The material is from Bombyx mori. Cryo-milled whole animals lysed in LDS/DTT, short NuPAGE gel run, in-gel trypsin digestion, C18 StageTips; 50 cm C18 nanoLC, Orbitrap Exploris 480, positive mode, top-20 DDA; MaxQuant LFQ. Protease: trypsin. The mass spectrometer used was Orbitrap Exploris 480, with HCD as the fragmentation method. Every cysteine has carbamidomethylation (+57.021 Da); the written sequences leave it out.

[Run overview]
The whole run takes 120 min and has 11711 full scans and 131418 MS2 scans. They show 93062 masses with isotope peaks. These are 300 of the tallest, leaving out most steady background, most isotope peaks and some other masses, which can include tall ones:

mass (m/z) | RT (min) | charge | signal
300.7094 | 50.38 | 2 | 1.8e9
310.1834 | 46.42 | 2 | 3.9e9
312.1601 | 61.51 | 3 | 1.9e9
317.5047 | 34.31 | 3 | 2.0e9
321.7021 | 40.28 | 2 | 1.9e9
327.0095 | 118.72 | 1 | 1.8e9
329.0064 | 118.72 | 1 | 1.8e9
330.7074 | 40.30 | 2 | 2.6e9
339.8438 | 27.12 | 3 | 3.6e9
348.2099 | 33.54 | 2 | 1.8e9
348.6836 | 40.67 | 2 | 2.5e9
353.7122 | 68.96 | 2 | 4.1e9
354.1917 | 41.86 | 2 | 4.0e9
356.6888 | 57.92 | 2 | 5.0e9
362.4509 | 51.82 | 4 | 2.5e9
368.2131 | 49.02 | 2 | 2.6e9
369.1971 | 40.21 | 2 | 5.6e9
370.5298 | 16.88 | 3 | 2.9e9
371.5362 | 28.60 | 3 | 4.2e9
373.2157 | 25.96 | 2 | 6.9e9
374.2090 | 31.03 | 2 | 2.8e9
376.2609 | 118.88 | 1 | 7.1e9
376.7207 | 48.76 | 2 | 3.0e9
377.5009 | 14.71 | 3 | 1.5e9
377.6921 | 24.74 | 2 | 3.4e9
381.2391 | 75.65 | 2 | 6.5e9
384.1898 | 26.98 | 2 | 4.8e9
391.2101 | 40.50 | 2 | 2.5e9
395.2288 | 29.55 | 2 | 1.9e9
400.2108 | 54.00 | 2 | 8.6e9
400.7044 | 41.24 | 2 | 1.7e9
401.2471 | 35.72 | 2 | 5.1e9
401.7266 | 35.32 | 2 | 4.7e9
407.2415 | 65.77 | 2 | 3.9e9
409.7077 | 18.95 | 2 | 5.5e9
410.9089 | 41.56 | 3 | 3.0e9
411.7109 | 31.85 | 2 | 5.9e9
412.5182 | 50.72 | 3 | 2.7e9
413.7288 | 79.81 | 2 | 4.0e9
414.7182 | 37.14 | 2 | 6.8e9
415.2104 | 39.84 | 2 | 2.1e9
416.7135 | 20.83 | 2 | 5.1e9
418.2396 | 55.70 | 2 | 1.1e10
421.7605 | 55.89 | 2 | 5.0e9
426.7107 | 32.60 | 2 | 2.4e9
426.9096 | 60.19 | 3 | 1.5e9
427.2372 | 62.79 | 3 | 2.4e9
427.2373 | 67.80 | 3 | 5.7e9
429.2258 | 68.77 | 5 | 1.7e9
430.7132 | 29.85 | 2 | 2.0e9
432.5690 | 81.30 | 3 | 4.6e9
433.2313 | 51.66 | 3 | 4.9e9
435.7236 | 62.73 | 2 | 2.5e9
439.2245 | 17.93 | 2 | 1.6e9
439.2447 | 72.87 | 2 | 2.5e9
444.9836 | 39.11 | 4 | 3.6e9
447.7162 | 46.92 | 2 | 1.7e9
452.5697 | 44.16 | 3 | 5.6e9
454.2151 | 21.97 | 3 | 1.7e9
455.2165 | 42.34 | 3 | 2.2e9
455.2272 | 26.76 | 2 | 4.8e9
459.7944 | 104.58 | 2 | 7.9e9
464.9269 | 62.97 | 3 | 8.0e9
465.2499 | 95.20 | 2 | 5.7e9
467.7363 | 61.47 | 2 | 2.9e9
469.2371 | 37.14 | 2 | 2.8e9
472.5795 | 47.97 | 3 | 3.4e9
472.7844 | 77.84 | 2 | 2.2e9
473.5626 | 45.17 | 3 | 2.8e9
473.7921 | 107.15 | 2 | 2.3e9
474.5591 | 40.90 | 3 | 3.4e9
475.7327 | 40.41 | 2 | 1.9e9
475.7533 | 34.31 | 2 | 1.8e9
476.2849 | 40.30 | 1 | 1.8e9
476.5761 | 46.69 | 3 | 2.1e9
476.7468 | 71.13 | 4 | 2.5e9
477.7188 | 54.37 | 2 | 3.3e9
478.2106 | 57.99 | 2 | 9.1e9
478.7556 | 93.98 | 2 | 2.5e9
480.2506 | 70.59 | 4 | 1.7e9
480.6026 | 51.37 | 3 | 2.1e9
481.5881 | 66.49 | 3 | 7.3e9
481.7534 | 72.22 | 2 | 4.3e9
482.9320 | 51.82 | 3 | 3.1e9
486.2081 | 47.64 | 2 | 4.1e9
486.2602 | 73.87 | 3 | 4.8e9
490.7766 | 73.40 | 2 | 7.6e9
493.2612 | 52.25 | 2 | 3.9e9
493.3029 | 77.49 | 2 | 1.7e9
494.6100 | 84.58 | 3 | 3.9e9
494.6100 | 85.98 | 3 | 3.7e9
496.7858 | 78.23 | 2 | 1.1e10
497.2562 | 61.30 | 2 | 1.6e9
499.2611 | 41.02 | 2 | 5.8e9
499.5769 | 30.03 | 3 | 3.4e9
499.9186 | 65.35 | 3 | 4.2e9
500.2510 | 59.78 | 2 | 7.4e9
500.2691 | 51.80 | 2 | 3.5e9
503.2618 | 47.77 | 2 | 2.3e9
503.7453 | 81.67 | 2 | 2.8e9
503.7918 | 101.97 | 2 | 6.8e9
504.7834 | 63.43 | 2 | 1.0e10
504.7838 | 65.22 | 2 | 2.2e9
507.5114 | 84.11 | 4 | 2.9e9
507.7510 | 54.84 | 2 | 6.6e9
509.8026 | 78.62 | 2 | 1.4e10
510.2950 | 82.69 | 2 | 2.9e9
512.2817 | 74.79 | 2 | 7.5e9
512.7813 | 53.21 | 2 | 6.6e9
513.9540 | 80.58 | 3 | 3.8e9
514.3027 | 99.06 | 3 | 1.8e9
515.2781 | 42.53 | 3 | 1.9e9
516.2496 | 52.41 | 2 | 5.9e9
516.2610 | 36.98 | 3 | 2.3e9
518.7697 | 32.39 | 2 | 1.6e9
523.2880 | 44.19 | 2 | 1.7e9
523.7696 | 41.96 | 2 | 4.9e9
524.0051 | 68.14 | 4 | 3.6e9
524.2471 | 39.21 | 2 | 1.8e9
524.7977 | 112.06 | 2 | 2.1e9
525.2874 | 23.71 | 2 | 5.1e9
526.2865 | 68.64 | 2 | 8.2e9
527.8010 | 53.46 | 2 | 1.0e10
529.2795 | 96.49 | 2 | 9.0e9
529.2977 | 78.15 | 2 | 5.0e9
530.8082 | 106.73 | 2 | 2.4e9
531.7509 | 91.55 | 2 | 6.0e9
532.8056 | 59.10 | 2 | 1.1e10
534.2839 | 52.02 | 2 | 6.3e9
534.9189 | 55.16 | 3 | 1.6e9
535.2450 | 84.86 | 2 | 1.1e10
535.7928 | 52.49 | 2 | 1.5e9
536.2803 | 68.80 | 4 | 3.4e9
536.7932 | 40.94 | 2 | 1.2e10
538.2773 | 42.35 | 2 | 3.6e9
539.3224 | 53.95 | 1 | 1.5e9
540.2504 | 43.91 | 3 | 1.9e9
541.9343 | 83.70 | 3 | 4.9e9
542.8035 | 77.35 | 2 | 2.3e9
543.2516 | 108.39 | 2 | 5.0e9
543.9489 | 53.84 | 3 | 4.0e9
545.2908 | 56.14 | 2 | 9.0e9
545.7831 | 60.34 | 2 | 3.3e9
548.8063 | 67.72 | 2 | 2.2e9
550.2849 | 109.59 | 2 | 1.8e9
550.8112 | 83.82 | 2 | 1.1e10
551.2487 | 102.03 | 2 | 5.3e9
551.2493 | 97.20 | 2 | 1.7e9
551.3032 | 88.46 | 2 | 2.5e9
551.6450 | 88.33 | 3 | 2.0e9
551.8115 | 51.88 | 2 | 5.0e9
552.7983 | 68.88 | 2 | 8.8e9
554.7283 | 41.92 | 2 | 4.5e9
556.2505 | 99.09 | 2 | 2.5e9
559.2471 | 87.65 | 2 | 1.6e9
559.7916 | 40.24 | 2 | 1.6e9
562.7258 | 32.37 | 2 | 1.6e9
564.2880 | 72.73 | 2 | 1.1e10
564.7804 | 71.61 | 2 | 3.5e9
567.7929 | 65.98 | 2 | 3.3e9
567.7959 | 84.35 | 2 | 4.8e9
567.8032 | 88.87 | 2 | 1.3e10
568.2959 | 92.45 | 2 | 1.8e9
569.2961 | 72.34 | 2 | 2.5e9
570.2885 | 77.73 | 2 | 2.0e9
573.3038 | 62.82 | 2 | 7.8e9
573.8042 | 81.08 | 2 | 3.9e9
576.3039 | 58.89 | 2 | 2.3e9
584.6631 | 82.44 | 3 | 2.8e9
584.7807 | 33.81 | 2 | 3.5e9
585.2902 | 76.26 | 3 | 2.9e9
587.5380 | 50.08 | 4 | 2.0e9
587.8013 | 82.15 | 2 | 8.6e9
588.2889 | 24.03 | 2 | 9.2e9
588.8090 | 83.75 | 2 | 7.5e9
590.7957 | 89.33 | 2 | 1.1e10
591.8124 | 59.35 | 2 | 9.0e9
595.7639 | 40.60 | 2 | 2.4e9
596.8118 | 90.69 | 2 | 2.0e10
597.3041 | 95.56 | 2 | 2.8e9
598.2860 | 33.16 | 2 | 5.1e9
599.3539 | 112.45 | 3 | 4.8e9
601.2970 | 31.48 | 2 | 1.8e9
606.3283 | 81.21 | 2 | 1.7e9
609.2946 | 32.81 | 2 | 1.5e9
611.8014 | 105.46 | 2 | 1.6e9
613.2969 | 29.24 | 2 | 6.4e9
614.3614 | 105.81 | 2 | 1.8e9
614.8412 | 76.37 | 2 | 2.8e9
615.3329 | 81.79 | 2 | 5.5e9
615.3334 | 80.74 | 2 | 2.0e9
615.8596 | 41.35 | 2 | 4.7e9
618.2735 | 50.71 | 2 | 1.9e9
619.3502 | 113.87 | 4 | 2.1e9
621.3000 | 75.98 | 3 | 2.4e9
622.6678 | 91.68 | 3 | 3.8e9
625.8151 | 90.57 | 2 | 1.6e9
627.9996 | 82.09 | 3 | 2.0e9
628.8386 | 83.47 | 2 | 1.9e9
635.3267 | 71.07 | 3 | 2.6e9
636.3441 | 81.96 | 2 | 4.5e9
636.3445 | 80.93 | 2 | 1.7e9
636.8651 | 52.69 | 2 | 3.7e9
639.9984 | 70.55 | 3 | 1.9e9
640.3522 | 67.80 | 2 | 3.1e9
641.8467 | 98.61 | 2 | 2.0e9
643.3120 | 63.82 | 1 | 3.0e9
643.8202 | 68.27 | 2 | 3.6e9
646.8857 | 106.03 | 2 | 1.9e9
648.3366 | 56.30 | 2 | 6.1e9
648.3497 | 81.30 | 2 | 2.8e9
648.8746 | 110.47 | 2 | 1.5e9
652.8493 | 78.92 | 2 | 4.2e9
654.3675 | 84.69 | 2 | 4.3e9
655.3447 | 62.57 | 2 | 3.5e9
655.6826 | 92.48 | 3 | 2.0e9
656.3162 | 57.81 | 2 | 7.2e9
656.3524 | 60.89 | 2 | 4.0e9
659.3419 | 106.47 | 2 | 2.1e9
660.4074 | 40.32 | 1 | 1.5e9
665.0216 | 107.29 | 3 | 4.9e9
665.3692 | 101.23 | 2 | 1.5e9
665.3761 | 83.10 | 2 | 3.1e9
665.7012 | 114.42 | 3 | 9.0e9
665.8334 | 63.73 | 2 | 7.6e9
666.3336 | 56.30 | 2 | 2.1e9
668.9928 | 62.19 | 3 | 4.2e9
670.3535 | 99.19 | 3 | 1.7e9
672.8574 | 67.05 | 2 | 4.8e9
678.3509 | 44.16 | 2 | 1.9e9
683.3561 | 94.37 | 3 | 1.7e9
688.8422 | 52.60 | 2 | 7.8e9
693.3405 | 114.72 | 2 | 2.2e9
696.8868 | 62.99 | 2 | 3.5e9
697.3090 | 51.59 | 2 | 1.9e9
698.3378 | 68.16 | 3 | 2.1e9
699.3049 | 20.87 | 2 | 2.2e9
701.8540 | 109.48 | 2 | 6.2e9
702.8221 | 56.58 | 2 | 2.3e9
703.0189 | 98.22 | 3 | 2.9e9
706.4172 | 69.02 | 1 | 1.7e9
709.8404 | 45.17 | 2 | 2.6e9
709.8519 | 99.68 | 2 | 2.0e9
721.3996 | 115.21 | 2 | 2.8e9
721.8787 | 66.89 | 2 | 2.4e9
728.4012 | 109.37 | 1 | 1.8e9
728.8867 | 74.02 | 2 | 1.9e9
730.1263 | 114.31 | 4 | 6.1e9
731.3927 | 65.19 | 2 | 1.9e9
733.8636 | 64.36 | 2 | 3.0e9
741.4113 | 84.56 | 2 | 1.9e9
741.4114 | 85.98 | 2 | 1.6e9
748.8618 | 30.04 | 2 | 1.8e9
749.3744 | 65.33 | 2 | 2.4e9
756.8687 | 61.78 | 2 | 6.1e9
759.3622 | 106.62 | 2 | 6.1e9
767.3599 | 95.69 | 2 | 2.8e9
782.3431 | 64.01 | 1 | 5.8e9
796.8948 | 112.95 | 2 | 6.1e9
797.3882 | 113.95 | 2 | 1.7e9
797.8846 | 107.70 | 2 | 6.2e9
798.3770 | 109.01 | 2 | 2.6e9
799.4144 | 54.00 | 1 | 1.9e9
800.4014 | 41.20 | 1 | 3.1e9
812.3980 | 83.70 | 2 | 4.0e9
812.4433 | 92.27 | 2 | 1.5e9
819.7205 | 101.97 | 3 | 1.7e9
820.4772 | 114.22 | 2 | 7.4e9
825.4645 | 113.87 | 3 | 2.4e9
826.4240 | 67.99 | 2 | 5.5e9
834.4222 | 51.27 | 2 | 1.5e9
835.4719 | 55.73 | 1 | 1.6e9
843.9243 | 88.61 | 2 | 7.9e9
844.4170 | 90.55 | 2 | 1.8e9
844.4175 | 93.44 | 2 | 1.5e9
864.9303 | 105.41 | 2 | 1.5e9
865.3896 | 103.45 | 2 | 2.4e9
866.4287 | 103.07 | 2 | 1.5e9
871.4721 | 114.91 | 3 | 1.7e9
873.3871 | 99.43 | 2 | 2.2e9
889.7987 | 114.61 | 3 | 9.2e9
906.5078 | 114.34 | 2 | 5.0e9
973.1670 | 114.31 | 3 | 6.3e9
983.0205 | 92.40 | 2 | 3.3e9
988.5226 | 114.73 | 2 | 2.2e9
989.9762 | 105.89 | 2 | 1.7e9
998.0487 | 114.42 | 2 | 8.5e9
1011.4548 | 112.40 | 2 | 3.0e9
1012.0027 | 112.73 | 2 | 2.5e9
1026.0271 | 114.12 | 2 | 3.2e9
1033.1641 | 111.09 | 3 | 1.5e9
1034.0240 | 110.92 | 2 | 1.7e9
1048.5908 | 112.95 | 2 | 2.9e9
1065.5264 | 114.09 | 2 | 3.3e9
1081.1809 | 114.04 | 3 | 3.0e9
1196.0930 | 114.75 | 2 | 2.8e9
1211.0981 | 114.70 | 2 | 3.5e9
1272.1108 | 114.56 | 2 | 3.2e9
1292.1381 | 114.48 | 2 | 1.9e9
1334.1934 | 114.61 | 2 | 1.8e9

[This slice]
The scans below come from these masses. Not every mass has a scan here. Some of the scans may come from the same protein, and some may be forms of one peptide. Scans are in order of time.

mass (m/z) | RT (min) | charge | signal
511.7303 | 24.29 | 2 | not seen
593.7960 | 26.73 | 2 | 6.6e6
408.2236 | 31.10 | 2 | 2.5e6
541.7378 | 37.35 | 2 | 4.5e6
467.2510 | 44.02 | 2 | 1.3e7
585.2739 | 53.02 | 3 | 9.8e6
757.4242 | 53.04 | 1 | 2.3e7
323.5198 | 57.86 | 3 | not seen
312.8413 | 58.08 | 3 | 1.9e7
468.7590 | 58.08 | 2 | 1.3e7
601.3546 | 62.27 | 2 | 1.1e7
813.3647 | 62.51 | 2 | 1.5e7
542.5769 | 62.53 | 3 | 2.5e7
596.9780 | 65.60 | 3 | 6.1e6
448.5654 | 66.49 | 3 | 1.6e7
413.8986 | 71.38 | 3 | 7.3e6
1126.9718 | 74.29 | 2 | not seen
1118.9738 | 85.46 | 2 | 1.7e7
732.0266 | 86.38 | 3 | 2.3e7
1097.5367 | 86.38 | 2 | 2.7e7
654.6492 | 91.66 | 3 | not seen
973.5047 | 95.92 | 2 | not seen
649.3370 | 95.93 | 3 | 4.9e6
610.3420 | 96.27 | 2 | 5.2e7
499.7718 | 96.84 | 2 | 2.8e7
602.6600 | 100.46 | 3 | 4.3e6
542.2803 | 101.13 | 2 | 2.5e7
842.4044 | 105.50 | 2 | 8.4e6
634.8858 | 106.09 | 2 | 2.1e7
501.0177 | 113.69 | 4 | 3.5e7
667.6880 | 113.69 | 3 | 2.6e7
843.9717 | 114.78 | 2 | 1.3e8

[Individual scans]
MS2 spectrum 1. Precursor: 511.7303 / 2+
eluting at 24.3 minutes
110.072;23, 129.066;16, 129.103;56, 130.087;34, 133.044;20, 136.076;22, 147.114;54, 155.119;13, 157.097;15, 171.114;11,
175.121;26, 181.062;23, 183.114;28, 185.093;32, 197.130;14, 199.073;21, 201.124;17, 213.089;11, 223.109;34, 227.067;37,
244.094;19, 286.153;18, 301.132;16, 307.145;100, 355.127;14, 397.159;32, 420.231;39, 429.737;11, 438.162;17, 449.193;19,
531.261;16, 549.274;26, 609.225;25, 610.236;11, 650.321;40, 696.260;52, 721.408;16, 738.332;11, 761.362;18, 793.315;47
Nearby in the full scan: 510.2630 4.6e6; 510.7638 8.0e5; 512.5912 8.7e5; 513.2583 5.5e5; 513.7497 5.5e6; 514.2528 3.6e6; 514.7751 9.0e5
Assignments: 147.114 is y1, 307.145 is y2, 420.231 is y3, 549.274 is y4, 650.321 is y5, 129.103 is y1-H2O, 130.087 is y1-NH3, 531.261 is y4-H2O, 761.362 is y6-NH3, 227.067 is b2-H2O, 355.127 is b3-H2O, 133.044 is immonium C(cam)
Likeliest peptide: EDQTEICK (0.99)

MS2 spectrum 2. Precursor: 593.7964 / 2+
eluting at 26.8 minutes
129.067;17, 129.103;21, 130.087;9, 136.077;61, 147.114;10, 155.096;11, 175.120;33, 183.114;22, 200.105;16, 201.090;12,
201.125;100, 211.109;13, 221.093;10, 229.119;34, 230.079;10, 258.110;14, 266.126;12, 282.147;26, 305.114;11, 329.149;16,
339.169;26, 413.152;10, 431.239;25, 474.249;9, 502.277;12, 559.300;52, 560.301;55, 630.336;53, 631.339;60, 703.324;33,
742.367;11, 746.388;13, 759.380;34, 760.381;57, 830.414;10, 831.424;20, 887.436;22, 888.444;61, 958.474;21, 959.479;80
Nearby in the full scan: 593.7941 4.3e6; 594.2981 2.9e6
Assignments: 175.120 is y1, 431.239 is y5, 502.277 is y6, 559.300 is y7, 630.336 is y8, 759.380 is y9, 830.414 is y10, 887.436 is y11, 958.474 is y12, 229.119 is b2, 211.109 is b2-H2O, 282.147 is b3-H2O, 339.169 is b4-H2O, 201.125 is a2, 129.067 is internal AG, 200.105 is internal AGA, 201.090 is internal AE, 258.110 is internal GAE, 329.149 is internal AGAE
Likeliest peptide: EVAGAEAGAGGAAR (0.99)

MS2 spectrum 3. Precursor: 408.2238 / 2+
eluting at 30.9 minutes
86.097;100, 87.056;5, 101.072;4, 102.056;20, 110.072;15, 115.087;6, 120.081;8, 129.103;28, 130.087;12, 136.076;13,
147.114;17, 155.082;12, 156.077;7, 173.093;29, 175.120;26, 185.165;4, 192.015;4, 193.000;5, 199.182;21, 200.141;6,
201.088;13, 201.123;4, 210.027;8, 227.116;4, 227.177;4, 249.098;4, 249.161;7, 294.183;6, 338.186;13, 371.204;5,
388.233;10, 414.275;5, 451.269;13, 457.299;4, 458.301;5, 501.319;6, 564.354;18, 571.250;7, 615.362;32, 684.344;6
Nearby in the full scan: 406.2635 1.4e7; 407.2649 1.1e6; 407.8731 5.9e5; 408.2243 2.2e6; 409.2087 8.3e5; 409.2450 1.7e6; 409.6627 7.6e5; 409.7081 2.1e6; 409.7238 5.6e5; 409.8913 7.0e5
Assignments: 175.120 is y1, 388.233 is y3, 501.319 is y4, 615.362 is y5, 201.088 is b2, 371.204 is y3-NH3, 173.093 is a2, 86.097 is immonium L/I, 87.056 is immonium N, 102.056 is immonium E
Likeliest peptide: AENINVR (0.98)

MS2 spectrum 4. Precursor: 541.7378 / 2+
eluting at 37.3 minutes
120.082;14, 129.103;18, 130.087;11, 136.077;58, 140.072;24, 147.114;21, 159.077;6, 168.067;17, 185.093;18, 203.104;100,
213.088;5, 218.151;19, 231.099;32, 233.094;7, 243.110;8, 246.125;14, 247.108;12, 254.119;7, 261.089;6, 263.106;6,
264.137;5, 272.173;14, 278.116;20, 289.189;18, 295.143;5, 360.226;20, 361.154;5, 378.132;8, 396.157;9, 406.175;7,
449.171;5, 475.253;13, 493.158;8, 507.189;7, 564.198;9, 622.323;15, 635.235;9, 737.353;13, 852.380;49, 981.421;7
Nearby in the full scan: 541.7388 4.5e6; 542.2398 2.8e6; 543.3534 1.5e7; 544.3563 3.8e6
Assignments: 147.114 is y1, 218.151 is y2, 289.189 is y3, 360.226 is y4, 475.253 is y5, 622.323 is y6, 737.353 is y7, 852.380 is y8, 981.421 is y9, 231.099 is b2, 129.103 is y1-H2O, 130.087 is y1-NH3, 213.088 is b2-H2O, 203.104 is a2, 263.106 is internal DF, 378.132 is internal DDF, 449.171 is internal DFDA, 493.158 is internal DDFD, 120.082 is immonium F
Likeliest peptide: TEDDFDAAAK (0.99)

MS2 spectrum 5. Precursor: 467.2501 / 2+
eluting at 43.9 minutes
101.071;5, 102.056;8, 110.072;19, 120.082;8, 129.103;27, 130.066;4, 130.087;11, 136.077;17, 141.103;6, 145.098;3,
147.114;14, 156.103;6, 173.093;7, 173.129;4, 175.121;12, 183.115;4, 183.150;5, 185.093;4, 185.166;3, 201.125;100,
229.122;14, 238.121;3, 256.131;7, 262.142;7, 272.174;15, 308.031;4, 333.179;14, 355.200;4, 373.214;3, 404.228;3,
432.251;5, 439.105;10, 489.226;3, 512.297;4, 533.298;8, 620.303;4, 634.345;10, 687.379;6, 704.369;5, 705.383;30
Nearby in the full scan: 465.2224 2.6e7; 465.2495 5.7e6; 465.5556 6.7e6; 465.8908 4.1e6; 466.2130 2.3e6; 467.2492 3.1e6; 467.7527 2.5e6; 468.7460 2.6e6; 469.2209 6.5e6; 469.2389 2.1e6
Assignments: 147.114 is y1, 262.142 is y2, 333.179 is y3, 432.251 is y4, 533.298 is y5, 634.345 is y6, 705.383 is y7, 229.122 is b2, 129.103 is y1-H2O, 130.087 is y1-NH3, 687.379 is y7-H2O, 201.125 is a2, 145.098 is internal AT-CO, 173.093 is internal AT, 373.214 is internal ATTV
Likeliest peptide: DIATTVADK (0.99)

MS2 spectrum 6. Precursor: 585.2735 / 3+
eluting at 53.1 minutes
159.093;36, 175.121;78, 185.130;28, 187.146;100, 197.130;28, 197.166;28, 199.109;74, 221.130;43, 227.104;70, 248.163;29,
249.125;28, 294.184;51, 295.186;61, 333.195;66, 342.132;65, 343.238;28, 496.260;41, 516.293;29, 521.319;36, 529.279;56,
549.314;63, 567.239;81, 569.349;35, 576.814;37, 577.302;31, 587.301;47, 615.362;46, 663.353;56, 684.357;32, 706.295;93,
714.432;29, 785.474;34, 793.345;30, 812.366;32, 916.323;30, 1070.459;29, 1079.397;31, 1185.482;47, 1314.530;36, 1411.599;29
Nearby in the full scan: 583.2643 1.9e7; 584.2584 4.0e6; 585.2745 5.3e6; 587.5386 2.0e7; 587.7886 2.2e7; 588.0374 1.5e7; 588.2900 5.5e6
Assignments: 333.195 is y2, 496.260 is y3, 793.345 is y5, 1070.459 is y7, 1185.482 is y8, 1314.530 is y9, 1411.599 is y10, 706.295 is y10^2, 343.238 is b3, 684.357 is b6, 342.132 is internal PED, 159.093 is immonium W
Likeliest peptide: KTLPEDYNCHYWK (0.99)

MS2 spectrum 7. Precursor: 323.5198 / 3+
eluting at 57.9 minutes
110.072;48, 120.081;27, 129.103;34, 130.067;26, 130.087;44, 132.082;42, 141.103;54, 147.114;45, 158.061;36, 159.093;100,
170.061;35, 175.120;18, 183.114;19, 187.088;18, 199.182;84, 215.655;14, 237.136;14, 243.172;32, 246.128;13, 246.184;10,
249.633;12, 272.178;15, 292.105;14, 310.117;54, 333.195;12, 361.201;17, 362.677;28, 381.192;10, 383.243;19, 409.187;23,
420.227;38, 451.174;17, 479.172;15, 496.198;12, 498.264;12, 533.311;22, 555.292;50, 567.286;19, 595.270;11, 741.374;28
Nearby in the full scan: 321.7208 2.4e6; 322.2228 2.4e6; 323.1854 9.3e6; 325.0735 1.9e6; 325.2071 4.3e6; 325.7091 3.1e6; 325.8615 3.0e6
Assignments: 147.114 is y1, 246.184 is y2, 383.243 is y3, 555.292 is y5, 741.374 is y6, 129.103 is y1-H2O, 130.087 is y1-NH3, 362.677 is y6-NH3^2, 199.182 is a2, 237.136 is internal HV, 310.117 is internal GDH, 409.187 is internal GDHV, 496.198 is internal WGDH, 110.072 is immonium H, 159.093 is immonium W
Likeliest peptide: LLWGDHVK via the M+1 peak (0.99)

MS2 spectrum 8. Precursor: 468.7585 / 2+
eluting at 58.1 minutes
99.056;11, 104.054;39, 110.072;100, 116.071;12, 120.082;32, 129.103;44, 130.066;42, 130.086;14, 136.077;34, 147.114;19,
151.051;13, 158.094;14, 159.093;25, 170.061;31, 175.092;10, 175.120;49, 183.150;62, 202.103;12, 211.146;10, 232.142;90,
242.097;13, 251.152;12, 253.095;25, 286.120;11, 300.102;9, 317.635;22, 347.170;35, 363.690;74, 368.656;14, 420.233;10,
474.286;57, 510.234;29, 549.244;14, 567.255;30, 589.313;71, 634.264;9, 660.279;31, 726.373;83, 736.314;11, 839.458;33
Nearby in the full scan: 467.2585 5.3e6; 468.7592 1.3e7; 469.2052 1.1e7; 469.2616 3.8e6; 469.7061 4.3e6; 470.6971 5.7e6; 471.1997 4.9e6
Assignments: 175.120 is y1, 474.286 is y3, 589.313 is y4, 726.373 is y5, 363.690 is y5^2, 839.458 is y6, 420.233 is y6^2, 211.146 is b2, 158.094 is y1-NH3, 183.150 is a2, 251.152 is internal LH, 253.095 is internal HD, 110.072 is immonium H, 159.093 is immonium W
Likeliest peptide: PLHDWLR (0.99)

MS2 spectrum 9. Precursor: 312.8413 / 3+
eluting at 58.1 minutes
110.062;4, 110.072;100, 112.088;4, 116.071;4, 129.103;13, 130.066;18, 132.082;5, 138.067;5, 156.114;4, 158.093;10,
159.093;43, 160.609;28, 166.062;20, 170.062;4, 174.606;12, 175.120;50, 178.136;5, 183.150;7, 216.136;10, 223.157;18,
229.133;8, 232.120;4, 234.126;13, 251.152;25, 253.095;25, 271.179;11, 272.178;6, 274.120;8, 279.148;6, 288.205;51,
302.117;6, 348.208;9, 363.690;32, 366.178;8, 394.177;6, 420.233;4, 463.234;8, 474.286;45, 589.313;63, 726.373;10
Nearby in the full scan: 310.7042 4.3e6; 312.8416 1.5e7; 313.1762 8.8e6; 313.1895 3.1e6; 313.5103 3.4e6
Same neutral mass as scan 8, at another charge and at about the same time. Recurring here: scan 8's y1, y3, y4, y5, y5^2 and y6^2.
Assignments: 175.120 is y1, 288.205 is y2, 474.286 is y3, 589.313 is y4, 726.373 is y5, 363.690 is y5^2, 420.233 is y6^2, 348.208 is b3, 174.606 is b3^2, 463.234 is b4, 232.120 is b4^2, 158.093 is y1-NH3, 271.179 is y2-NH3, 229.133 is y3-NH3^2, 183.150 is a2, 223.157 is internal LH-CO, 251.152 is internal LH, 253.095 is internal HD, 274.120 is internal DW-CO, 302.117 is internal DW, 366.178 is internal LHD, 110.072 is immonium H, 112.088 is immonium R-NH3, 159.093 is immonium W
Likeliest peptide: PLHDWLR (0.99)

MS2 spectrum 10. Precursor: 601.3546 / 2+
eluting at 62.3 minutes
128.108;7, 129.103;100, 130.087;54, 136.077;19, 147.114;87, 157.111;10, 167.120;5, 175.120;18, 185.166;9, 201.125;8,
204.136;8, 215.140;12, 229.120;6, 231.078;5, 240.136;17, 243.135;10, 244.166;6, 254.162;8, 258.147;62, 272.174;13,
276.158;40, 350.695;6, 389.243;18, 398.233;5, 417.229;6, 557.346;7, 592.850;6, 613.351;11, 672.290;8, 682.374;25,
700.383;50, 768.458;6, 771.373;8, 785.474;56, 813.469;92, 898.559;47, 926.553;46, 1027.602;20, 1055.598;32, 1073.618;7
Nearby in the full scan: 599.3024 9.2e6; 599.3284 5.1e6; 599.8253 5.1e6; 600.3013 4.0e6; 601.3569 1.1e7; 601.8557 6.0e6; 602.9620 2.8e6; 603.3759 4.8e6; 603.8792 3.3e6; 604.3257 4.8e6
Assignments: 147.114 is y1, 276.158 is y2, 389.243 is y3, 254.162 is b2, 417.229 is b3, 613.351 is b5, 700.383 is b6, 350.695 is b6^2, 813.469 is b7, 926.553 is b8, 1055.598 is b9, 129.103 is y1-H2O, 130.087 is y1-NH3, 258.147 is y2-H2O, 768.458 is y7-NH3, 682.374 is b6-H2O, 398.233 is b7-H2O^2, 785.474 is a7, 898.559 is a8, 1027.602 is a9, 201.125 is internal SI, 215.140 is internal IE-CO, 243.135 is internal IE, 136.077 is immonium Y
Likeliest peptide: RPYPVSIIEK (0.99)

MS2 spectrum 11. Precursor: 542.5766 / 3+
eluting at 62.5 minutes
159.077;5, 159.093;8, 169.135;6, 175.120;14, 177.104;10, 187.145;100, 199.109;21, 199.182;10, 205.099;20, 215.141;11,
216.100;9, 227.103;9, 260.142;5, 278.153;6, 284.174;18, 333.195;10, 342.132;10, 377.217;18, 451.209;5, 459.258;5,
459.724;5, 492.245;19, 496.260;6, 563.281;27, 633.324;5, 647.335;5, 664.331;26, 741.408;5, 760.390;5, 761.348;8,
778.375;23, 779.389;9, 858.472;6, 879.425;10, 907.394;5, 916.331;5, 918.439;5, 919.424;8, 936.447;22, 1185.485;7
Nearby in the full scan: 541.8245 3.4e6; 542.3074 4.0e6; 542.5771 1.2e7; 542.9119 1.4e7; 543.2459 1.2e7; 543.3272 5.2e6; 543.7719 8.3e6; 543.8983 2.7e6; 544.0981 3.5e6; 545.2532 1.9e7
Compared with scan 6, this peptide measures about 128.09 Da lighter. Shared peaks include scan 6's y2, y3 and y8. Shifted by that mass: that scan's b3 to 215.141 (b2 here).
Assignments: 333.195 is y2, 496.260 is y3, 633.324 is y4, 907.394 is y6, 1185.485 is y8, 215.141 is b2, 187.145 is a2, 342.132 is internal PED, 159.093 is immonium W
Likeliest peptide: TLPEDYNCHYWK (0.99)

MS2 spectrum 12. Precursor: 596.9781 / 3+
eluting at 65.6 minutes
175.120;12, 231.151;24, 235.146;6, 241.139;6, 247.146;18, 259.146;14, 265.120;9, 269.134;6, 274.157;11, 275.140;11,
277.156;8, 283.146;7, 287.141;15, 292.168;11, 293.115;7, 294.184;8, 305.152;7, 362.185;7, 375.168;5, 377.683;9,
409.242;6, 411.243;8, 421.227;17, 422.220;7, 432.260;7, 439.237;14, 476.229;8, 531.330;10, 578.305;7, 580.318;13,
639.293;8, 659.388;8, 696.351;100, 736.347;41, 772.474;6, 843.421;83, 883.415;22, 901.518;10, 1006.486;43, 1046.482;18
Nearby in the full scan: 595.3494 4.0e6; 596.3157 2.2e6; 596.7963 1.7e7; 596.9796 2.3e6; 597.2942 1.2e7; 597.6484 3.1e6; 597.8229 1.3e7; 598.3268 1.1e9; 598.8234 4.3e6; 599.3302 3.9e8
Assignments: 175.120 is y1, 432.260 is y4, 531.330 is y5
Likeliest peptide: AVAHVWDHDQVVSGLR (0.60) or other (0.40)

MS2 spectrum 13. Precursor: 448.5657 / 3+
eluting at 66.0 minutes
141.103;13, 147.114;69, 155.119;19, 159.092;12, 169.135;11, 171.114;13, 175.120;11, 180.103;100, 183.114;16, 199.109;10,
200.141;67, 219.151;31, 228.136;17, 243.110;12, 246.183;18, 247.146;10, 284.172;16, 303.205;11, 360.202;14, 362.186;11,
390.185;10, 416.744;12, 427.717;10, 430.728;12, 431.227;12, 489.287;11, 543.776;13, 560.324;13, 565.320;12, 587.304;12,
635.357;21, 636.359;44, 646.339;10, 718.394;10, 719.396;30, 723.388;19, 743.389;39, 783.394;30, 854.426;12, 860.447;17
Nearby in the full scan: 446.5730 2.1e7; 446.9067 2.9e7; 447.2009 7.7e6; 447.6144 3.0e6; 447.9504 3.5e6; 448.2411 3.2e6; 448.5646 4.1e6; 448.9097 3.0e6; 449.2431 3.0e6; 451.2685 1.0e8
Assignments: no assignments
Likeliest peptide: unassigned

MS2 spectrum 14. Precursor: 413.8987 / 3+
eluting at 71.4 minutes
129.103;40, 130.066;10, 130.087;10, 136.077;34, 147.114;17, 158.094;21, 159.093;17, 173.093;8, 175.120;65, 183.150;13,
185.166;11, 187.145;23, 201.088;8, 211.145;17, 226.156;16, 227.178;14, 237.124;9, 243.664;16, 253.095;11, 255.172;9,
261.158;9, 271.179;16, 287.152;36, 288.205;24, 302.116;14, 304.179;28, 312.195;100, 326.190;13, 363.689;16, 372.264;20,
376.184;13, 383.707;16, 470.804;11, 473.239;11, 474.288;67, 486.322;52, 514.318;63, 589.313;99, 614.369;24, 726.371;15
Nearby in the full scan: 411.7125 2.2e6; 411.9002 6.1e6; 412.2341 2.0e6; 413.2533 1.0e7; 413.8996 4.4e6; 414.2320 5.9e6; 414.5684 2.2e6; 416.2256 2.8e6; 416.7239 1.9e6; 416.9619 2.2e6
Compared with scan 8, the neutral mass is about 303.17 Da heavier. Shared peaks include that scan's y1, y3, y4, y5 and y5^2. Shifted by that mass: that scan's b2 to 514.318 (b4 here).
Assignments: 175.120 is y1, 288.205 is y2, 474.288 is y3, 589.313 is y4, 726.371 is y5, 363.689 is y5^2, 304.179 is b2, 514.318 is b4, 326.190 is b5^2, 383.707 is b6^2, 158.094 is y1-NH3, 271.179 is y2-NH3, 287.152 is b2-NH3, 486.322 is a4, 183.150 is internal PL-CO, 211.145 is internal PL, 253.095 is internal HD, 302.116 is internal DW, 159.093 is immonium W
Likeliest peptide: FRPLHDWLR (0.99)

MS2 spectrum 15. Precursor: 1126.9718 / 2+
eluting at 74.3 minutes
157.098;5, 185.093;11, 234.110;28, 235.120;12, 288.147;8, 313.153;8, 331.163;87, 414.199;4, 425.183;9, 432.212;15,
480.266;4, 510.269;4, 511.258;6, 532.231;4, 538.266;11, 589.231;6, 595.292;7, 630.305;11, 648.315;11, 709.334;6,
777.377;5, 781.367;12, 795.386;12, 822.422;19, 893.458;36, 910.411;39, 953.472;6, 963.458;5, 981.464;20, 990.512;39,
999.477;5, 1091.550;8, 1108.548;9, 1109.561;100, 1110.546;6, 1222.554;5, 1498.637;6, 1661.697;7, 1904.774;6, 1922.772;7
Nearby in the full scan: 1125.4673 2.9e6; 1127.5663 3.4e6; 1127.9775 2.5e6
Assignments: 234.110 is y2, 331.163 is y3, 432.212 is y4, 425.183 is b4, 538.266 is b5, 595.292 is b6, 781.367 is b7, 910.411 is b8, 1222.554 is b11, 1498.637 is b13, 1661.697 is b14, 1922.772 is b16, 313.153 is y3-H2O, 414.199 is y4-H2O, 1904.774 is b16-H2O, 510.269 is a5, 157.098 is internal PS-CO, 185.093 is internal PS, 589.231 is internal PTNM[+15.9949]E
Likeliest peptide: TGEHIGWEPTNM[+15.9949]EYCTPSQ (0.98)

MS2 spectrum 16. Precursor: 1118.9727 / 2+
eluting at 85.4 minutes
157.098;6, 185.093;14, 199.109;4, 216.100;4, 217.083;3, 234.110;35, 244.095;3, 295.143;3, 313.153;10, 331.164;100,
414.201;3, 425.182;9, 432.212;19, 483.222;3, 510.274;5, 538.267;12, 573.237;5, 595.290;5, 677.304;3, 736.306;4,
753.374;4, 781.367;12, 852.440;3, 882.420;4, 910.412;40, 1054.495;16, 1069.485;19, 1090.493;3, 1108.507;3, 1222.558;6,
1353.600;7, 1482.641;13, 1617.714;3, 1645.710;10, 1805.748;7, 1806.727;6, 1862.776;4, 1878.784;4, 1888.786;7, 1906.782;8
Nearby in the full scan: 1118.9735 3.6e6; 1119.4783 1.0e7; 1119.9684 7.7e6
Relative to scan 15, the neutral mass is about 16.00 Da lighter. Shared peaks include scan 15's b5, b6, b7, b8, b11, y2, y3 and y4. Moved by the same mass: that scan's b13 to 1482.641, b14 to 1645.710, b16 to 1906.782.
Assignments: 234.110 is y2, 331.164 is y3, 432.212 is y4, 425.182 is b4, 538.267 is b5, 595.290 is b6, 781.367 is b7, 910.412 is b8, 1108.507 is b10, 1222.558 is b11, 1353.600 is b12, 677.304 is b12^2, 1482.641 is b13, 1645.710 is b14, 1805.748 is b15, 1906.782 is b16, 216.100 is y2-H2O, 217.083 is y2-NH3, 313.153 is y3-H2O, 414.201 is y4-H2O, 1888.786 is b16-H2O, 510.274 is a5, 753.374 is a7, 882.420 is a8, 1617.714 is a14, 1878.784 is a16, 157.098 is internal PS-CO, 185.093 is internal PS, 199.109 is internal PT, 573.237 is internal PTNME, 736.306 is internal PTNMEY
Likeliest peptide: TGEHIGWEPTNMEYCTPSQ (0.99)

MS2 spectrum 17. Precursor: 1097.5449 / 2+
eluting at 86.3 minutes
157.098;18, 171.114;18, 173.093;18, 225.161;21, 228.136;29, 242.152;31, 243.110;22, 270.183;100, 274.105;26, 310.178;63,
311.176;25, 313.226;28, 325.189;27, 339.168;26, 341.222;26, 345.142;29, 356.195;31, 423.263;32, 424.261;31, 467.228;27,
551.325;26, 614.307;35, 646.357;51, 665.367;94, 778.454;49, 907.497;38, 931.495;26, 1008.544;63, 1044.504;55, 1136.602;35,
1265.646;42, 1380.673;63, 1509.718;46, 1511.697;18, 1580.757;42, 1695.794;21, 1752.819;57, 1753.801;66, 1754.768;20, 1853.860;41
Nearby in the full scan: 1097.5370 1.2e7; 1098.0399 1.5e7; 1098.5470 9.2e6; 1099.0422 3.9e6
Assignments: 310.178 is y2, 423.263 is y3, 551.325 is y4, 665.367 is y5, 778.454 is y6, 907.497 is y7, 1008.544 is y8, 1136.602 is y9, 1265.646 is y10, 1380.673 is y11, 1509.718 is y12, 1580.757 is y13, 1695.794 is y14, 1752.819 is y15, 1853.860 is y16, 157.098 is b2, 270.183 is b3, 341.222 is b4, 424.261 is b5-H2O, 1511.697 is b15-H2O, 1753.801 is b17-H2O, 313.226 is a4, 171.114 is internal GL, 173.093 is internal AT, 228.136 is internal IN, 242.152 is internal QL, 243.110 is internal NQ, 274.105 is internal TGD, 345.142 is internal ATGD, 356.195 is internal INQ
Likeliest peptide: VGLATGDAEDEQTEINQLYK (0.90)

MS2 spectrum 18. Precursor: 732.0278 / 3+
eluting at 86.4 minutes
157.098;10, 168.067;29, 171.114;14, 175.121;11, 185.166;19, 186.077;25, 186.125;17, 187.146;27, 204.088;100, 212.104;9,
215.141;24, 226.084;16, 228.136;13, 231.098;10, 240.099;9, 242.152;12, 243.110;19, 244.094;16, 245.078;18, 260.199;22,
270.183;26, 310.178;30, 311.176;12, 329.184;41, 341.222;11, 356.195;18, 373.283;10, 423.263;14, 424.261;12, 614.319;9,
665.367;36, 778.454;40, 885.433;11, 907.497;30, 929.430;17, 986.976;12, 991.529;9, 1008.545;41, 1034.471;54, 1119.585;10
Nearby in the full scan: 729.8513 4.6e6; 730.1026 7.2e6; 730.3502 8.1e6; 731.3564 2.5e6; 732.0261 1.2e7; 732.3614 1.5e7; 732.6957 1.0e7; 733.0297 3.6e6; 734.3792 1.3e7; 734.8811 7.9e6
The same neutral mass as scan 17, in a different charge state and at about the same time. Recurring here: scan 17's b3, b4, y2, y3, y5, y6, y7 and y8.
Assignments: 310.178 is y2, 423.263 is y3, 665.367 is y5, 778.454 is y6, 907.497 is y7, 1008.545 is y8, 157.098 is b2, 270.183 is b3, 341.222 is b4, 614.319 is b7, 929.430 is b10, 1119.585 is y9-NH3, 424.261 is b5-H2O, 242.152 is internal GLA, 244.094 is internal GDA, 356.195 is internal INQ
Likeliest peptide: VGLATGDAEDEQTEINQLYK (0.99)

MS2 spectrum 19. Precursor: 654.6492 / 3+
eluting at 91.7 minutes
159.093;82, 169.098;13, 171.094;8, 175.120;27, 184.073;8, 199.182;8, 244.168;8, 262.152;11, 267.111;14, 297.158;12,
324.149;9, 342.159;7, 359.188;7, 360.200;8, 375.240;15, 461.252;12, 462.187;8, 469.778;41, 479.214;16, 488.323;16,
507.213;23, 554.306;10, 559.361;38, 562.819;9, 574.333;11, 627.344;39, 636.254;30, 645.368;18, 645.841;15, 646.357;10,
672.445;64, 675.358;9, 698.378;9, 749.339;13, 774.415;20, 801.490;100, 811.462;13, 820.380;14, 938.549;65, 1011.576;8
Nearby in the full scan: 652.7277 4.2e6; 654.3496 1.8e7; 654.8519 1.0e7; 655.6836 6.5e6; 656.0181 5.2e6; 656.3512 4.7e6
Assignments: 175.120 is y1, 360.200 is y3, 461.252 is y4, 574.333 is y5, 645.368 is y6, 774.415 is y7, 159.093 is immonium W
Likeliest peptide: MGSSKPWPDAMEALTGQR (0.90)

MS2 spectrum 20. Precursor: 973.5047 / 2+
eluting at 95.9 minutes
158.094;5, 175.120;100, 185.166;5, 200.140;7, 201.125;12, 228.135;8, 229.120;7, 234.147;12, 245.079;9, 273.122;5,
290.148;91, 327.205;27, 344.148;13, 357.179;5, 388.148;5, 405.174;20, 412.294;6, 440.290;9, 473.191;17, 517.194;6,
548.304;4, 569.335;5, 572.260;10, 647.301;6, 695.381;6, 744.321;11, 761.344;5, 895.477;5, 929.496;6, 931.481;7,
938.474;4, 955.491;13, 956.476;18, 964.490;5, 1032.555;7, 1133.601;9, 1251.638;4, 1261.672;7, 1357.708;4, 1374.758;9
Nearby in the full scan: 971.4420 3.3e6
Assignments: 234.147 is y2, 548.304 is y5, 695.381 is y6, 1032.555 is y9, 1133.601 is y10, 1261.672 is y11, 1374.758 is y12, 229.120 is b2, 344.148 is b3, 473.191 is b4, 572.260 is b5, 1251.638 is b11, 1357.708 is y12-NH3, 201.125 is a2, 964.490 is precursor-H2O^2
Likeliest peptide: DIDEVLQTHTVFTNVSK (0.99)

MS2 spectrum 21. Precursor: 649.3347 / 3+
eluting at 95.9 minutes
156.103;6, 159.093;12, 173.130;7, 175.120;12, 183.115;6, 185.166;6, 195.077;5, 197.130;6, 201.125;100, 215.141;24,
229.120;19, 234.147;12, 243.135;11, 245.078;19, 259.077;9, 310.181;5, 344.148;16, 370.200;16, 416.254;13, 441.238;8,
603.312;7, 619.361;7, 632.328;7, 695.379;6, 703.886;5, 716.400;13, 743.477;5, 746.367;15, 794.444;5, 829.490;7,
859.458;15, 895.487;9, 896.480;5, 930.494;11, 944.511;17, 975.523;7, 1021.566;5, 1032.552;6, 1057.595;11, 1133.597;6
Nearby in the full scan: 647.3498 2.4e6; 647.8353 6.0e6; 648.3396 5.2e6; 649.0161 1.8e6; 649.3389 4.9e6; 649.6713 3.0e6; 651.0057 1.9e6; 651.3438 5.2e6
Same neutral mass as scan 20, in a different charge state and at about the same time. Recurring here: that scan's b2, b3, y2, y6, y9 and y10.
Assignments: 234.147 is y2, 695.379 is y6, 794.444 is y7, 895.487 is y8, 1032.552 is y9, 1133.597 is y10, 859.458 is y15^2, 229.120 is b2, 344.148 is b3, 201.125 is a2, 245.078 is internal DE
Likeliest peptide: DIDEVLQTHTVFTNVSK (0.99)

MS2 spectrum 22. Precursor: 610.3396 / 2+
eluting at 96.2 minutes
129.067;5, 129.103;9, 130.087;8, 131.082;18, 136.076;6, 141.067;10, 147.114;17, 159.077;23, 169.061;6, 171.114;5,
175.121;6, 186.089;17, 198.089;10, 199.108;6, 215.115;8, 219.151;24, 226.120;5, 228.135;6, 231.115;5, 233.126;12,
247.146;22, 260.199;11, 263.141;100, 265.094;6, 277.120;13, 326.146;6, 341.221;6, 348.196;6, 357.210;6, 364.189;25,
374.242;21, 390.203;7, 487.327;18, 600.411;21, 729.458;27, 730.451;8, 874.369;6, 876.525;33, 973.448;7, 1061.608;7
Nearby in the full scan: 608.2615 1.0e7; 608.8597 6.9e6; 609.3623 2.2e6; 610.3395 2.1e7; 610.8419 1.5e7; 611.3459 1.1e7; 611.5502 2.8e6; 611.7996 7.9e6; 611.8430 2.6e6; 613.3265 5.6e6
Assignments: 147.114 is y1, 260.199 is y2, 374.242 is y3, 487.327 is y4, 600.411 is y5, 729.458 is y6, 876.525 is y7, 1061.608 is y9, 159.077 is b2, 129.103 is y1-H2O, 130.087 is y1-NH3, 141.067 is b2-H2O, 198.089 is b3-H2O, 326.146 is b4-H2O, 131.082 is a2, 186.089 is internal GQ, 228.135 is internal LN, 277.120 is internal FE, 341.221 is internal LLN, 390.203 is internal FEL
Likeliest peptide: GTGQFELLNLK (0.99)

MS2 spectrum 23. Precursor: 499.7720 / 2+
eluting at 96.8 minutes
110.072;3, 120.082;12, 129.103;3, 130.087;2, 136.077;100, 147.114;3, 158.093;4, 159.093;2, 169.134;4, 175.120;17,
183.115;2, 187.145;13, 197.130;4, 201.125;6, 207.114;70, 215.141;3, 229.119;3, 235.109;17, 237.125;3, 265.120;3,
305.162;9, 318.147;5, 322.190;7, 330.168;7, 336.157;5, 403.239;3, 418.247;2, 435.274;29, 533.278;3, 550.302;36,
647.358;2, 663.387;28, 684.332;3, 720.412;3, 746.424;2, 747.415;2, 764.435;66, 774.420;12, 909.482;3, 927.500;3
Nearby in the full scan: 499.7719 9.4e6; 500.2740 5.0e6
Assignments: 175.120 is y1, 322.190 is y2, 435.274 is y3, 550.302 is y4, 663.387 is y5, 764.435 is y6, 927.500 is y7, 235.109 is b2, 336.157 is b3, 158.093 is y1-NH3, 305.162 is y2-NH3, 418.247 is y3-NH3, 533.278 is y4-NH3, 746.424 is y6-H2O, 747.415 is y6-NH3, 909.482 is y7-H2O, 318.147 is b3-H2O, 207.114 is a2, 187.145 is internal TL-CO, 197.130 is internal TL-H2O, 201.125 is internal LD-CO, 215.141 is internal TL, 229.119 is internal LD, 237.125 is internal YT-CO, 265.120 is internal YT, 330.168 is internal TLD, 120.082 is immonium F, 136.077 is immonium Y
Likeliest peptide: AYTLDLFR (0.99)

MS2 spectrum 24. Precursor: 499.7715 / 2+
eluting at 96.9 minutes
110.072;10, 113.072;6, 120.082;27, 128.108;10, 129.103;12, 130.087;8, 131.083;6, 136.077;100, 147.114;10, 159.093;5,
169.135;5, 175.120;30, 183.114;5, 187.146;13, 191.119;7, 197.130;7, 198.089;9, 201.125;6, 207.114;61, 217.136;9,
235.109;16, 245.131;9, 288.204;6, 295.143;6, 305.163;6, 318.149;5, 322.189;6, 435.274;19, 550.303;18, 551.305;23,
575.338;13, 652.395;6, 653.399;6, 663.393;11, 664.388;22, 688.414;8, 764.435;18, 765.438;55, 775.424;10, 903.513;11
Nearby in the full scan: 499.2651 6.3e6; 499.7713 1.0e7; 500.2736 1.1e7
Same precursor as scan 23 and at about the same time. The peaks in common include that scan's b2, y1, y2, y3, y4, y5 and y6.
Assignments: 175.120 is y1, 322.189 is y2, 435.274 is y3, 550.303 is y4, 663.393 is y5, 764.435 is y6, 235.109 is b2, 305.163 is y2-NH3, 318.149 is b3-H2O, 207.114 is a2, 120.082 is immonium F, 136.077 is immonium Y
Likeliest peptide: AYTLDLFR (0.99)

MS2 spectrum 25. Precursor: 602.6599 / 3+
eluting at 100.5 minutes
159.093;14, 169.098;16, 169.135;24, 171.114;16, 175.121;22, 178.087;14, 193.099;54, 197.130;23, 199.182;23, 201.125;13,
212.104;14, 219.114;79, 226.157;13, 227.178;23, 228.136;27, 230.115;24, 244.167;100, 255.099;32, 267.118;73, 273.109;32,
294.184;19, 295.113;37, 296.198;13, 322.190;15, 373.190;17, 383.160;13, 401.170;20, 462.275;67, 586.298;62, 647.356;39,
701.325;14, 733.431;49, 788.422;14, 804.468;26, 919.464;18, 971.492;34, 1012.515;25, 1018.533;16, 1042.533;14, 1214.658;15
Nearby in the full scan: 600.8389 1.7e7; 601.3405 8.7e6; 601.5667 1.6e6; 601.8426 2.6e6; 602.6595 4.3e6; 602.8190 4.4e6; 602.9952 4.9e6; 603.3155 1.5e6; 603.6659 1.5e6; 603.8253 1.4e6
Assignments: 244.167 is y2, 788.422 is y7, 919.464 is y8, 1018.533 is y9, 1214.658 is y11, 295.113 is b2, 226.157 is y2-H2O, 267.118 is a2, 296.198 is internal PVV
Likeliest peptide: YMILAPVVMTAEKDPK (0.90)

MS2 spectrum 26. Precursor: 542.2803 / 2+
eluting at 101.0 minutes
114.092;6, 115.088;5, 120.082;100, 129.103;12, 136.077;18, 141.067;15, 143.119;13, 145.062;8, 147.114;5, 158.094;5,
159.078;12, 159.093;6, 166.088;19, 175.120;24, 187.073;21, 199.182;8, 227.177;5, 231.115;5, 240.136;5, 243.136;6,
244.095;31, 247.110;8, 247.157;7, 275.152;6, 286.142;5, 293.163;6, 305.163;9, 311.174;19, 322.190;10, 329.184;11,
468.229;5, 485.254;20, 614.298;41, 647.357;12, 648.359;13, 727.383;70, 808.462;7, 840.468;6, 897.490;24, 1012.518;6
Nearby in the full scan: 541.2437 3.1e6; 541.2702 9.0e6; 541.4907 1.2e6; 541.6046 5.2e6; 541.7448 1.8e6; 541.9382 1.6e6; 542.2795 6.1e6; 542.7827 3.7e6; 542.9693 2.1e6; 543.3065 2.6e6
Assignments: 175.120 is y1, 322.190 is y2, 485.254 is y3, 614.298 is y4, 727.383 is y5, 840.468 is y6, 897.490 is y7, 1012.518 is y8, 187.073 is b2, 244.095 is b3, 158.094 is y1-NH3, 305.163 is y2-NH3, 468.229 is y3-NH3, 159.078 is a2, 199.182 is internal LL-CO, 227.177 is internal LL, 243.136 is internal LE, 286.142 is internal DGL, 120.082 is immonium F, 136.077 is immonium Y
Likeliest peptide: ADGLLEYFR (0.99)

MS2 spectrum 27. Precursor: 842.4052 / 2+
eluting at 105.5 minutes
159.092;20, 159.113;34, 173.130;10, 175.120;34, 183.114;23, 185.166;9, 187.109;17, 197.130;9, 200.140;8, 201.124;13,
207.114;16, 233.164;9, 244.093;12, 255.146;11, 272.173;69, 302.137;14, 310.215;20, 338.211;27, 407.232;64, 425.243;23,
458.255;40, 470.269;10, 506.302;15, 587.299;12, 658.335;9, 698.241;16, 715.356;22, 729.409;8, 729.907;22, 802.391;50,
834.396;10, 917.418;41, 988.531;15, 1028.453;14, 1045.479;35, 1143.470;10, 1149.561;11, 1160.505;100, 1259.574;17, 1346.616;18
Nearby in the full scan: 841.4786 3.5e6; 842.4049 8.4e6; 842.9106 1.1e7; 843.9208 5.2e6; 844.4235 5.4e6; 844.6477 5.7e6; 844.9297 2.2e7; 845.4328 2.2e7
Assignments: 834.396 is y7, 207.114 is a2, 159.092 is immonium W
Likeliest peptide: AYGGWGSGLGNWGWSK via the M+1 peak (0.60) or other (0.40)

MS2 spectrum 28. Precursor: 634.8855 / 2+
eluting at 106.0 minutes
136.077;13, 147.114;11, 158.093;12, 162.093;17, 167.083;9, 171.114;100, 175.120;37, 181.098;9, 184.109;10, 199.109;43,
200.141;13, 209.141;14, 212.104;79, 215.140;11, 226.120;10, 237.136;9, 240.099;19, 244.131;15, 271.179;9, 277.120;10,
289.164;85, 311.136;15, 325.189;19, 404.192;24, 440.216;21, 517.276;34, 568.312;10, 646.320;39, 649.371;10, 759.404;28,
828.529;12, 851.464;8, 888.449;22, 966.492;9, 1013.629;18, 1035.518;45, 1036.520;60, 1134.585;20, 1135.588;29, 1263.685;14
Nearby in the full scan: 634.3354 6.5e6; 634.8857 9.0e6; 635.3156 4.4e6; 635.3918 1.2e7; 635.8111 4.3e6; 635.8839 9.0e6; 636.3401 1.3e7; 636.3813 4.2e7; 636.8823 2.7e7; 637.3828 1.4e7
Assignments: 147.114 is y1, 828.529 is y7, 240.099 is b2-NH3, 311.136 is b3-NH3
Likeliest peptide: QQALDVIQILK (0.60) or other (0.40)

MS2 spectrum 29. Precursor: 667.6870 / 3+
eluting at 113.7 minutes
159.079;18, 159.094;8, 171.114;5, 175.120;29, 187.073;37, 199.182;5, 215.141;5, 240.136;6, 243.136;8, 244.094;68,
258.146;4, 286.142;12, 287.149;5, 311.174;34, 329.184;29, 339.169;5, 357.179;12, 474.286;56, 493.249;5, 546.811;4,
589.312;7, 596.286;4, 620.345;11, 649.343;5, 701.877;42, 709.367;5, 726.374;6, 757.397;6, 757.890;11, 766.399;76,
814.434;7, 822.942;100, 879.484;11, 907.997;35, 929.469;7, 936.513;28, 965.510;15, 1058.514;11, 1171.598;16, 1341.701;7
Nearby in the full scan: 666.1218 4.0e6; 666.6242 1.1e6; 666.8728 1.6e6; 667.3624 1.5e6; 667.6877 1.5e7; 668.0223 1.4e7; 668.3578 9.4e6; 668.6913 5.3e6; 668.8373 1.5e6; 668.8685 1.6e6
Compared with scan 14, this peptide measures about 761.36 Da heavier. The peaks in common include that scan's y1, y3, y4 and y5.
Assignments: 175.120 is y1, 474.286 is y3, 589.312 is y4, 726.374 is y5, 936.513 is y7, 546.811 is y8^2, 620.345 is y9^2, 701.877 is y10^2, 766.399 is y11^2, 822.942 is y12^2, 879.484 is y13^2, 907.997 is y14^2, 965.510 is y15^2, 187.073 is b2, 244.094 is b3, 357.179 is b4, 757.397 is y11-H2O^2, 757.890 is y11-NH3^2, 814.434 is y12-NH3^2, 339.169 is b4-H2O, 159.079 is a2, 329.184 is a4, 171.114 is internal GL, 215.141 is internal LE-CO, 243.136 is internal LE, 286.142 is internal DGL, 596.286 is internal EYFR, 159.094 is immonium W
Likeliest peptide: ADGLLEYFRPLHDWLR (0.99)

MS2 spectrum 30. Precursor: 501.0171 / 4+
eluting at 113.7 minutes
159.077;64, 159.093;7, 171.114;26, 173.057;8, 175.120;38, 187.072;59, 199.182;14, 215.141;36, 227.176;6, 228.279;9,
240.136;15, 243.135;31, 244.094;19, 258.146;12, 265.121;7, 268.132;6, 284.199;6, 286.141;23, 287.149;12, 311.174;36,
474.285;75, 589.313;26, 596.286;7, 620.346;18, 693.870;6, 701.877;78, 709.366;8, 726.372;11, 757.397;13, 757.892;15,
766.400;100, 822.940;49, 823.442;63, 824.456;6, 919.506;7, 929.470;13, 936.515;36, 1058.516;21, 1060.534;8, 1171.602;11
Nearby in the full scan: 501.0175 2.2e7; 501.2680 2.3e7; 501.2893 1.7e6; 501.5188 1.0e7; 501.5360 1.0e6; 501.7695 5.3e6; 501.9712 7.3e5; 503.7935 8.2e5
The same neutral mass as scan 29, in a different charge state and at about the same time. Recurring here: scan 29's y3, y4, y5, y7, y9^2, y10^2, y11^2 and y12^2.
Assignments: 175.120 is y1, 474.285 is y3, 589.313 is y4, 726.372 is y5, 936.515 is y7, 620.346 is y9^2, 701.877 is y10^2, 766.400 is y11^2, 822.940 is y12^2, 187.072 is b2, 244.094 is b3, 757.397 is y11-H2O^2, 757.892 is y11-NH3^2, 159.077 is a2, 171.114 is internal GL, 173.057 is internal DG, 199.182 is internal LL-CO, 215.141 is internal LE-CO, 227.176 is internal LL, 243.135 is internal LE, 284.199 is internal GLL, 286.141 is internal DGL, 596.286 is internal EYFR, 159.093 is immonium W, 823.442 is y12^2 13C
Likeliest peptide: ADGLLEYFRPLHDWLR (0.99)

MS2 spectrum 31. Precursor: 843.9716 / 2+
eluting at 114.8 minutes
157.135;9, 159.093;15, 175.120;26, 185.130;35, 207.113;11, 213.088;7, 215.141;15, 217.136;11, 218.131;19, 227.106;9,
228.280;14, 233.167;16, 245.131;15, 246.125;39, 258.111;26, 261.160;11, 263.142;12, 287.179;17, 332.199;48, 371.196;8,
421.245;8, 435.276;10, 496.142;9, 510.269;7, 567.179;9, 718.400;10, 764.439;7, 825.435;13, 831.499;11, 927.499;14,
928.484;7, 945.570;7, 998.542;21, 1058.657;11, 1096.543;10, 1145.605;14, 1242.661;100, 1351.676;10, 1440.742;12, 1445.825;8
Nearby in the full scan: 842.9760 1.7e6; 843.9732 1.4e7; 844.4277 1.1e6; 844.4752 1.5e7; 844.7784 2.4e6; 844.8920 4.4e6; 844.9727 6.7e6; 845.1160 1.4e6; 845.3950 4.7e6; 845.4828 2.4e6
Against scan 23, this peptide measures about 688.40 Da heavier. Recurring here: that scan's y1, y3, y6 and y7.
Assignments: 175.120 is y1, 435.276 is y3, 764.439 is y6, 927.499 is y7, 998.542 is y8, 1145.605 is y9, 1242.661 is y10, 185.130 is b2, 332.199 is b3, 157.135 is a2, 215.141 is internal TL, 217.136 is internal PF-CO, 233.167 is internal FL-CO, 245.131 is internal PF, 261.160 is internal FL
Likeliest peptide: IAFLPFAYTLDLFR (0.99)

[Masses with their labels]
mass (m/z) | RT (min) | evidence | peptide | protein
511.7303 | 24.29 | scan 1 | EDQTEICK | Ribosome maturation protein SBDS (A0A8R1WMR5)
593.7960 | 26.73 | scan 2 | EVAGAEAGAGGAAR | Zinc transporter 2-like (A0A8R2QRB3)
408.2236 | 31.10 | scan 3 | AENINVR | Zinc transporter 2-like (A0A8R2QRB3)
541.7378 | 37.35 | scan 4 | TEDDFDAAAK | BmAcer
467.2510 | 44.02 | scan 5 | DIATTVADK | Ribosome maturation protein SBDS (A0A8R1WMR5)
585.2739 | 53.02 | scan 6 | KTLPEDYNCHYWK | BmAcer
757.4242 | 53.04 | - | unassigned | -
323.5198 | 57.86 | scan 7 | LLWGDHVK via the M+1 peak | Ubiquitin carboxyl-terminal hydrolase MINDY (A0A8R2AM44)
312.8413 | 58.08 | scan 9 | PLHDWLR | BmAcer
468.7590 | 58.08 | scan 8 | PLHDWLR | BmAcer
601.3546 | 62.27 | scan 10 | RPYPVSIIEK | Ribosome maturation protein SBDS (A0A8R1WMR5)
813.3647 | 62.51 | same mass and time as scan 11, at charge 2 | TLPEDYNCHYWK | BmAcer
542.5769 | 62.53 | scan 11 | TLPEDYNCHYWK | BmAcer
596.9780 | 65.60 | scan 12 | AVAHVWDHDQVVSGLR (uncertain) | Ubiquitin carboxyl-terminal hydrolase MINDY (A0A8R2AM44), if the peptide is right
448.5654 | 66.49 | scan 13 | unassigned | -
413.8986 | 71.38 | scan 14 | FRPLHDWLR | BmAcer
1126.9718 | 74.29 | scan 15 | TGEHIGWEPTNM[+15.9949]EYCTPSQ | BmAcer
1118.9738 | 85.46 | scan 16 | TGEHIGWEPTNMEYCTPSQ | BmAcer
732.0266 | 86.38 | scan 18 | VGLATGDAEDEQTEINQLYK | BmAcer
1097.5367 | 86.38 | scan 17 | VGLATGDAEDEQTEINQLYK | BmAcer
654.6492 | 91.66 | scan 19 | MGSSKPWPDAMEALTGQR | BmAcer
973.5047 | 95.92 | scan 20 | DIDEVLQTHTVFTNVSK | Ribosome maturation protein SBDS (A0A8R1WMR5)
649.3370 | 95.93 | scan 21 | DIDEVLQTHTVFTNVSK | Ribosome maturation protein SBDS (A0A8R1WMR5)
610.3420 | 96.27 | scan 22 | GTGQFELLNLK | Ribosome maturation protein SBDS (A0A8R1WMR5)
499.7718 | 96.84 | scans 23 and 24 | AYTLDLFR | BmAcer
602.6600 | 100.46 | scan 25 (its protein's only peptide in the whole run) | YMILAPVVMTAEKDPK | Myosin heavy chain, muscle (A0A8R2LX85) (rests on one peptide)
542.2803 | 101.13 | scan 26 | ADGLLEYFR | BmAcer
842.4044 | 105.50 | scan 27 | AYGGWGSGLGNWGWSK via the M+1 peak (uncertain) | CPG41, if the peptide is right
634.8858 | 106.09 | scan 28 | QQALDVIQILK (uncertain) | Ribosome maturation protein SBDS (A0A8R1WMR5), if the peptide is right
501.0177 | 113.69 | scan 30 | ADGLLEYFRPLHDWLR | BmAcer
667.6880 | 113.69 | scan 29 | ADGLLEYFRPLHDWLR | BmAcer
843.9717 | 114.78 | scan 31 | IAFLPFAYTLDLFR | BmAcer

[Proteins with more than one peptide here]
- Scans 1, 5, 10, 20, 21 and 22: 5 peptides of Ribosome maturation protein SBDS (101735480, A0A8R1WMR5). These scans cover residues 47-63, 79-86, 111-119, 127-136 and 232-242 of its 251 residues. Scan 28 may belong here too.
- Scans 2 and 3: 2 peptides of Zinc transporter 2-like (A0A8R2QRB3). These scans cover residues 311-331 of its 485 residues.
- Scans 4, 6, 8, 9, 11, 14, 15, 16, 17, 18, 19, 23, 24, 26, 29, 30 and 31: 12 peptides of Angiotensin-converting enzyme (BmAcer, Q9NDS8). These scans cover residues 424-443, 449-462, 469-481, 496-505, 568-585, 589-604 and 610-628 of its 648 residues.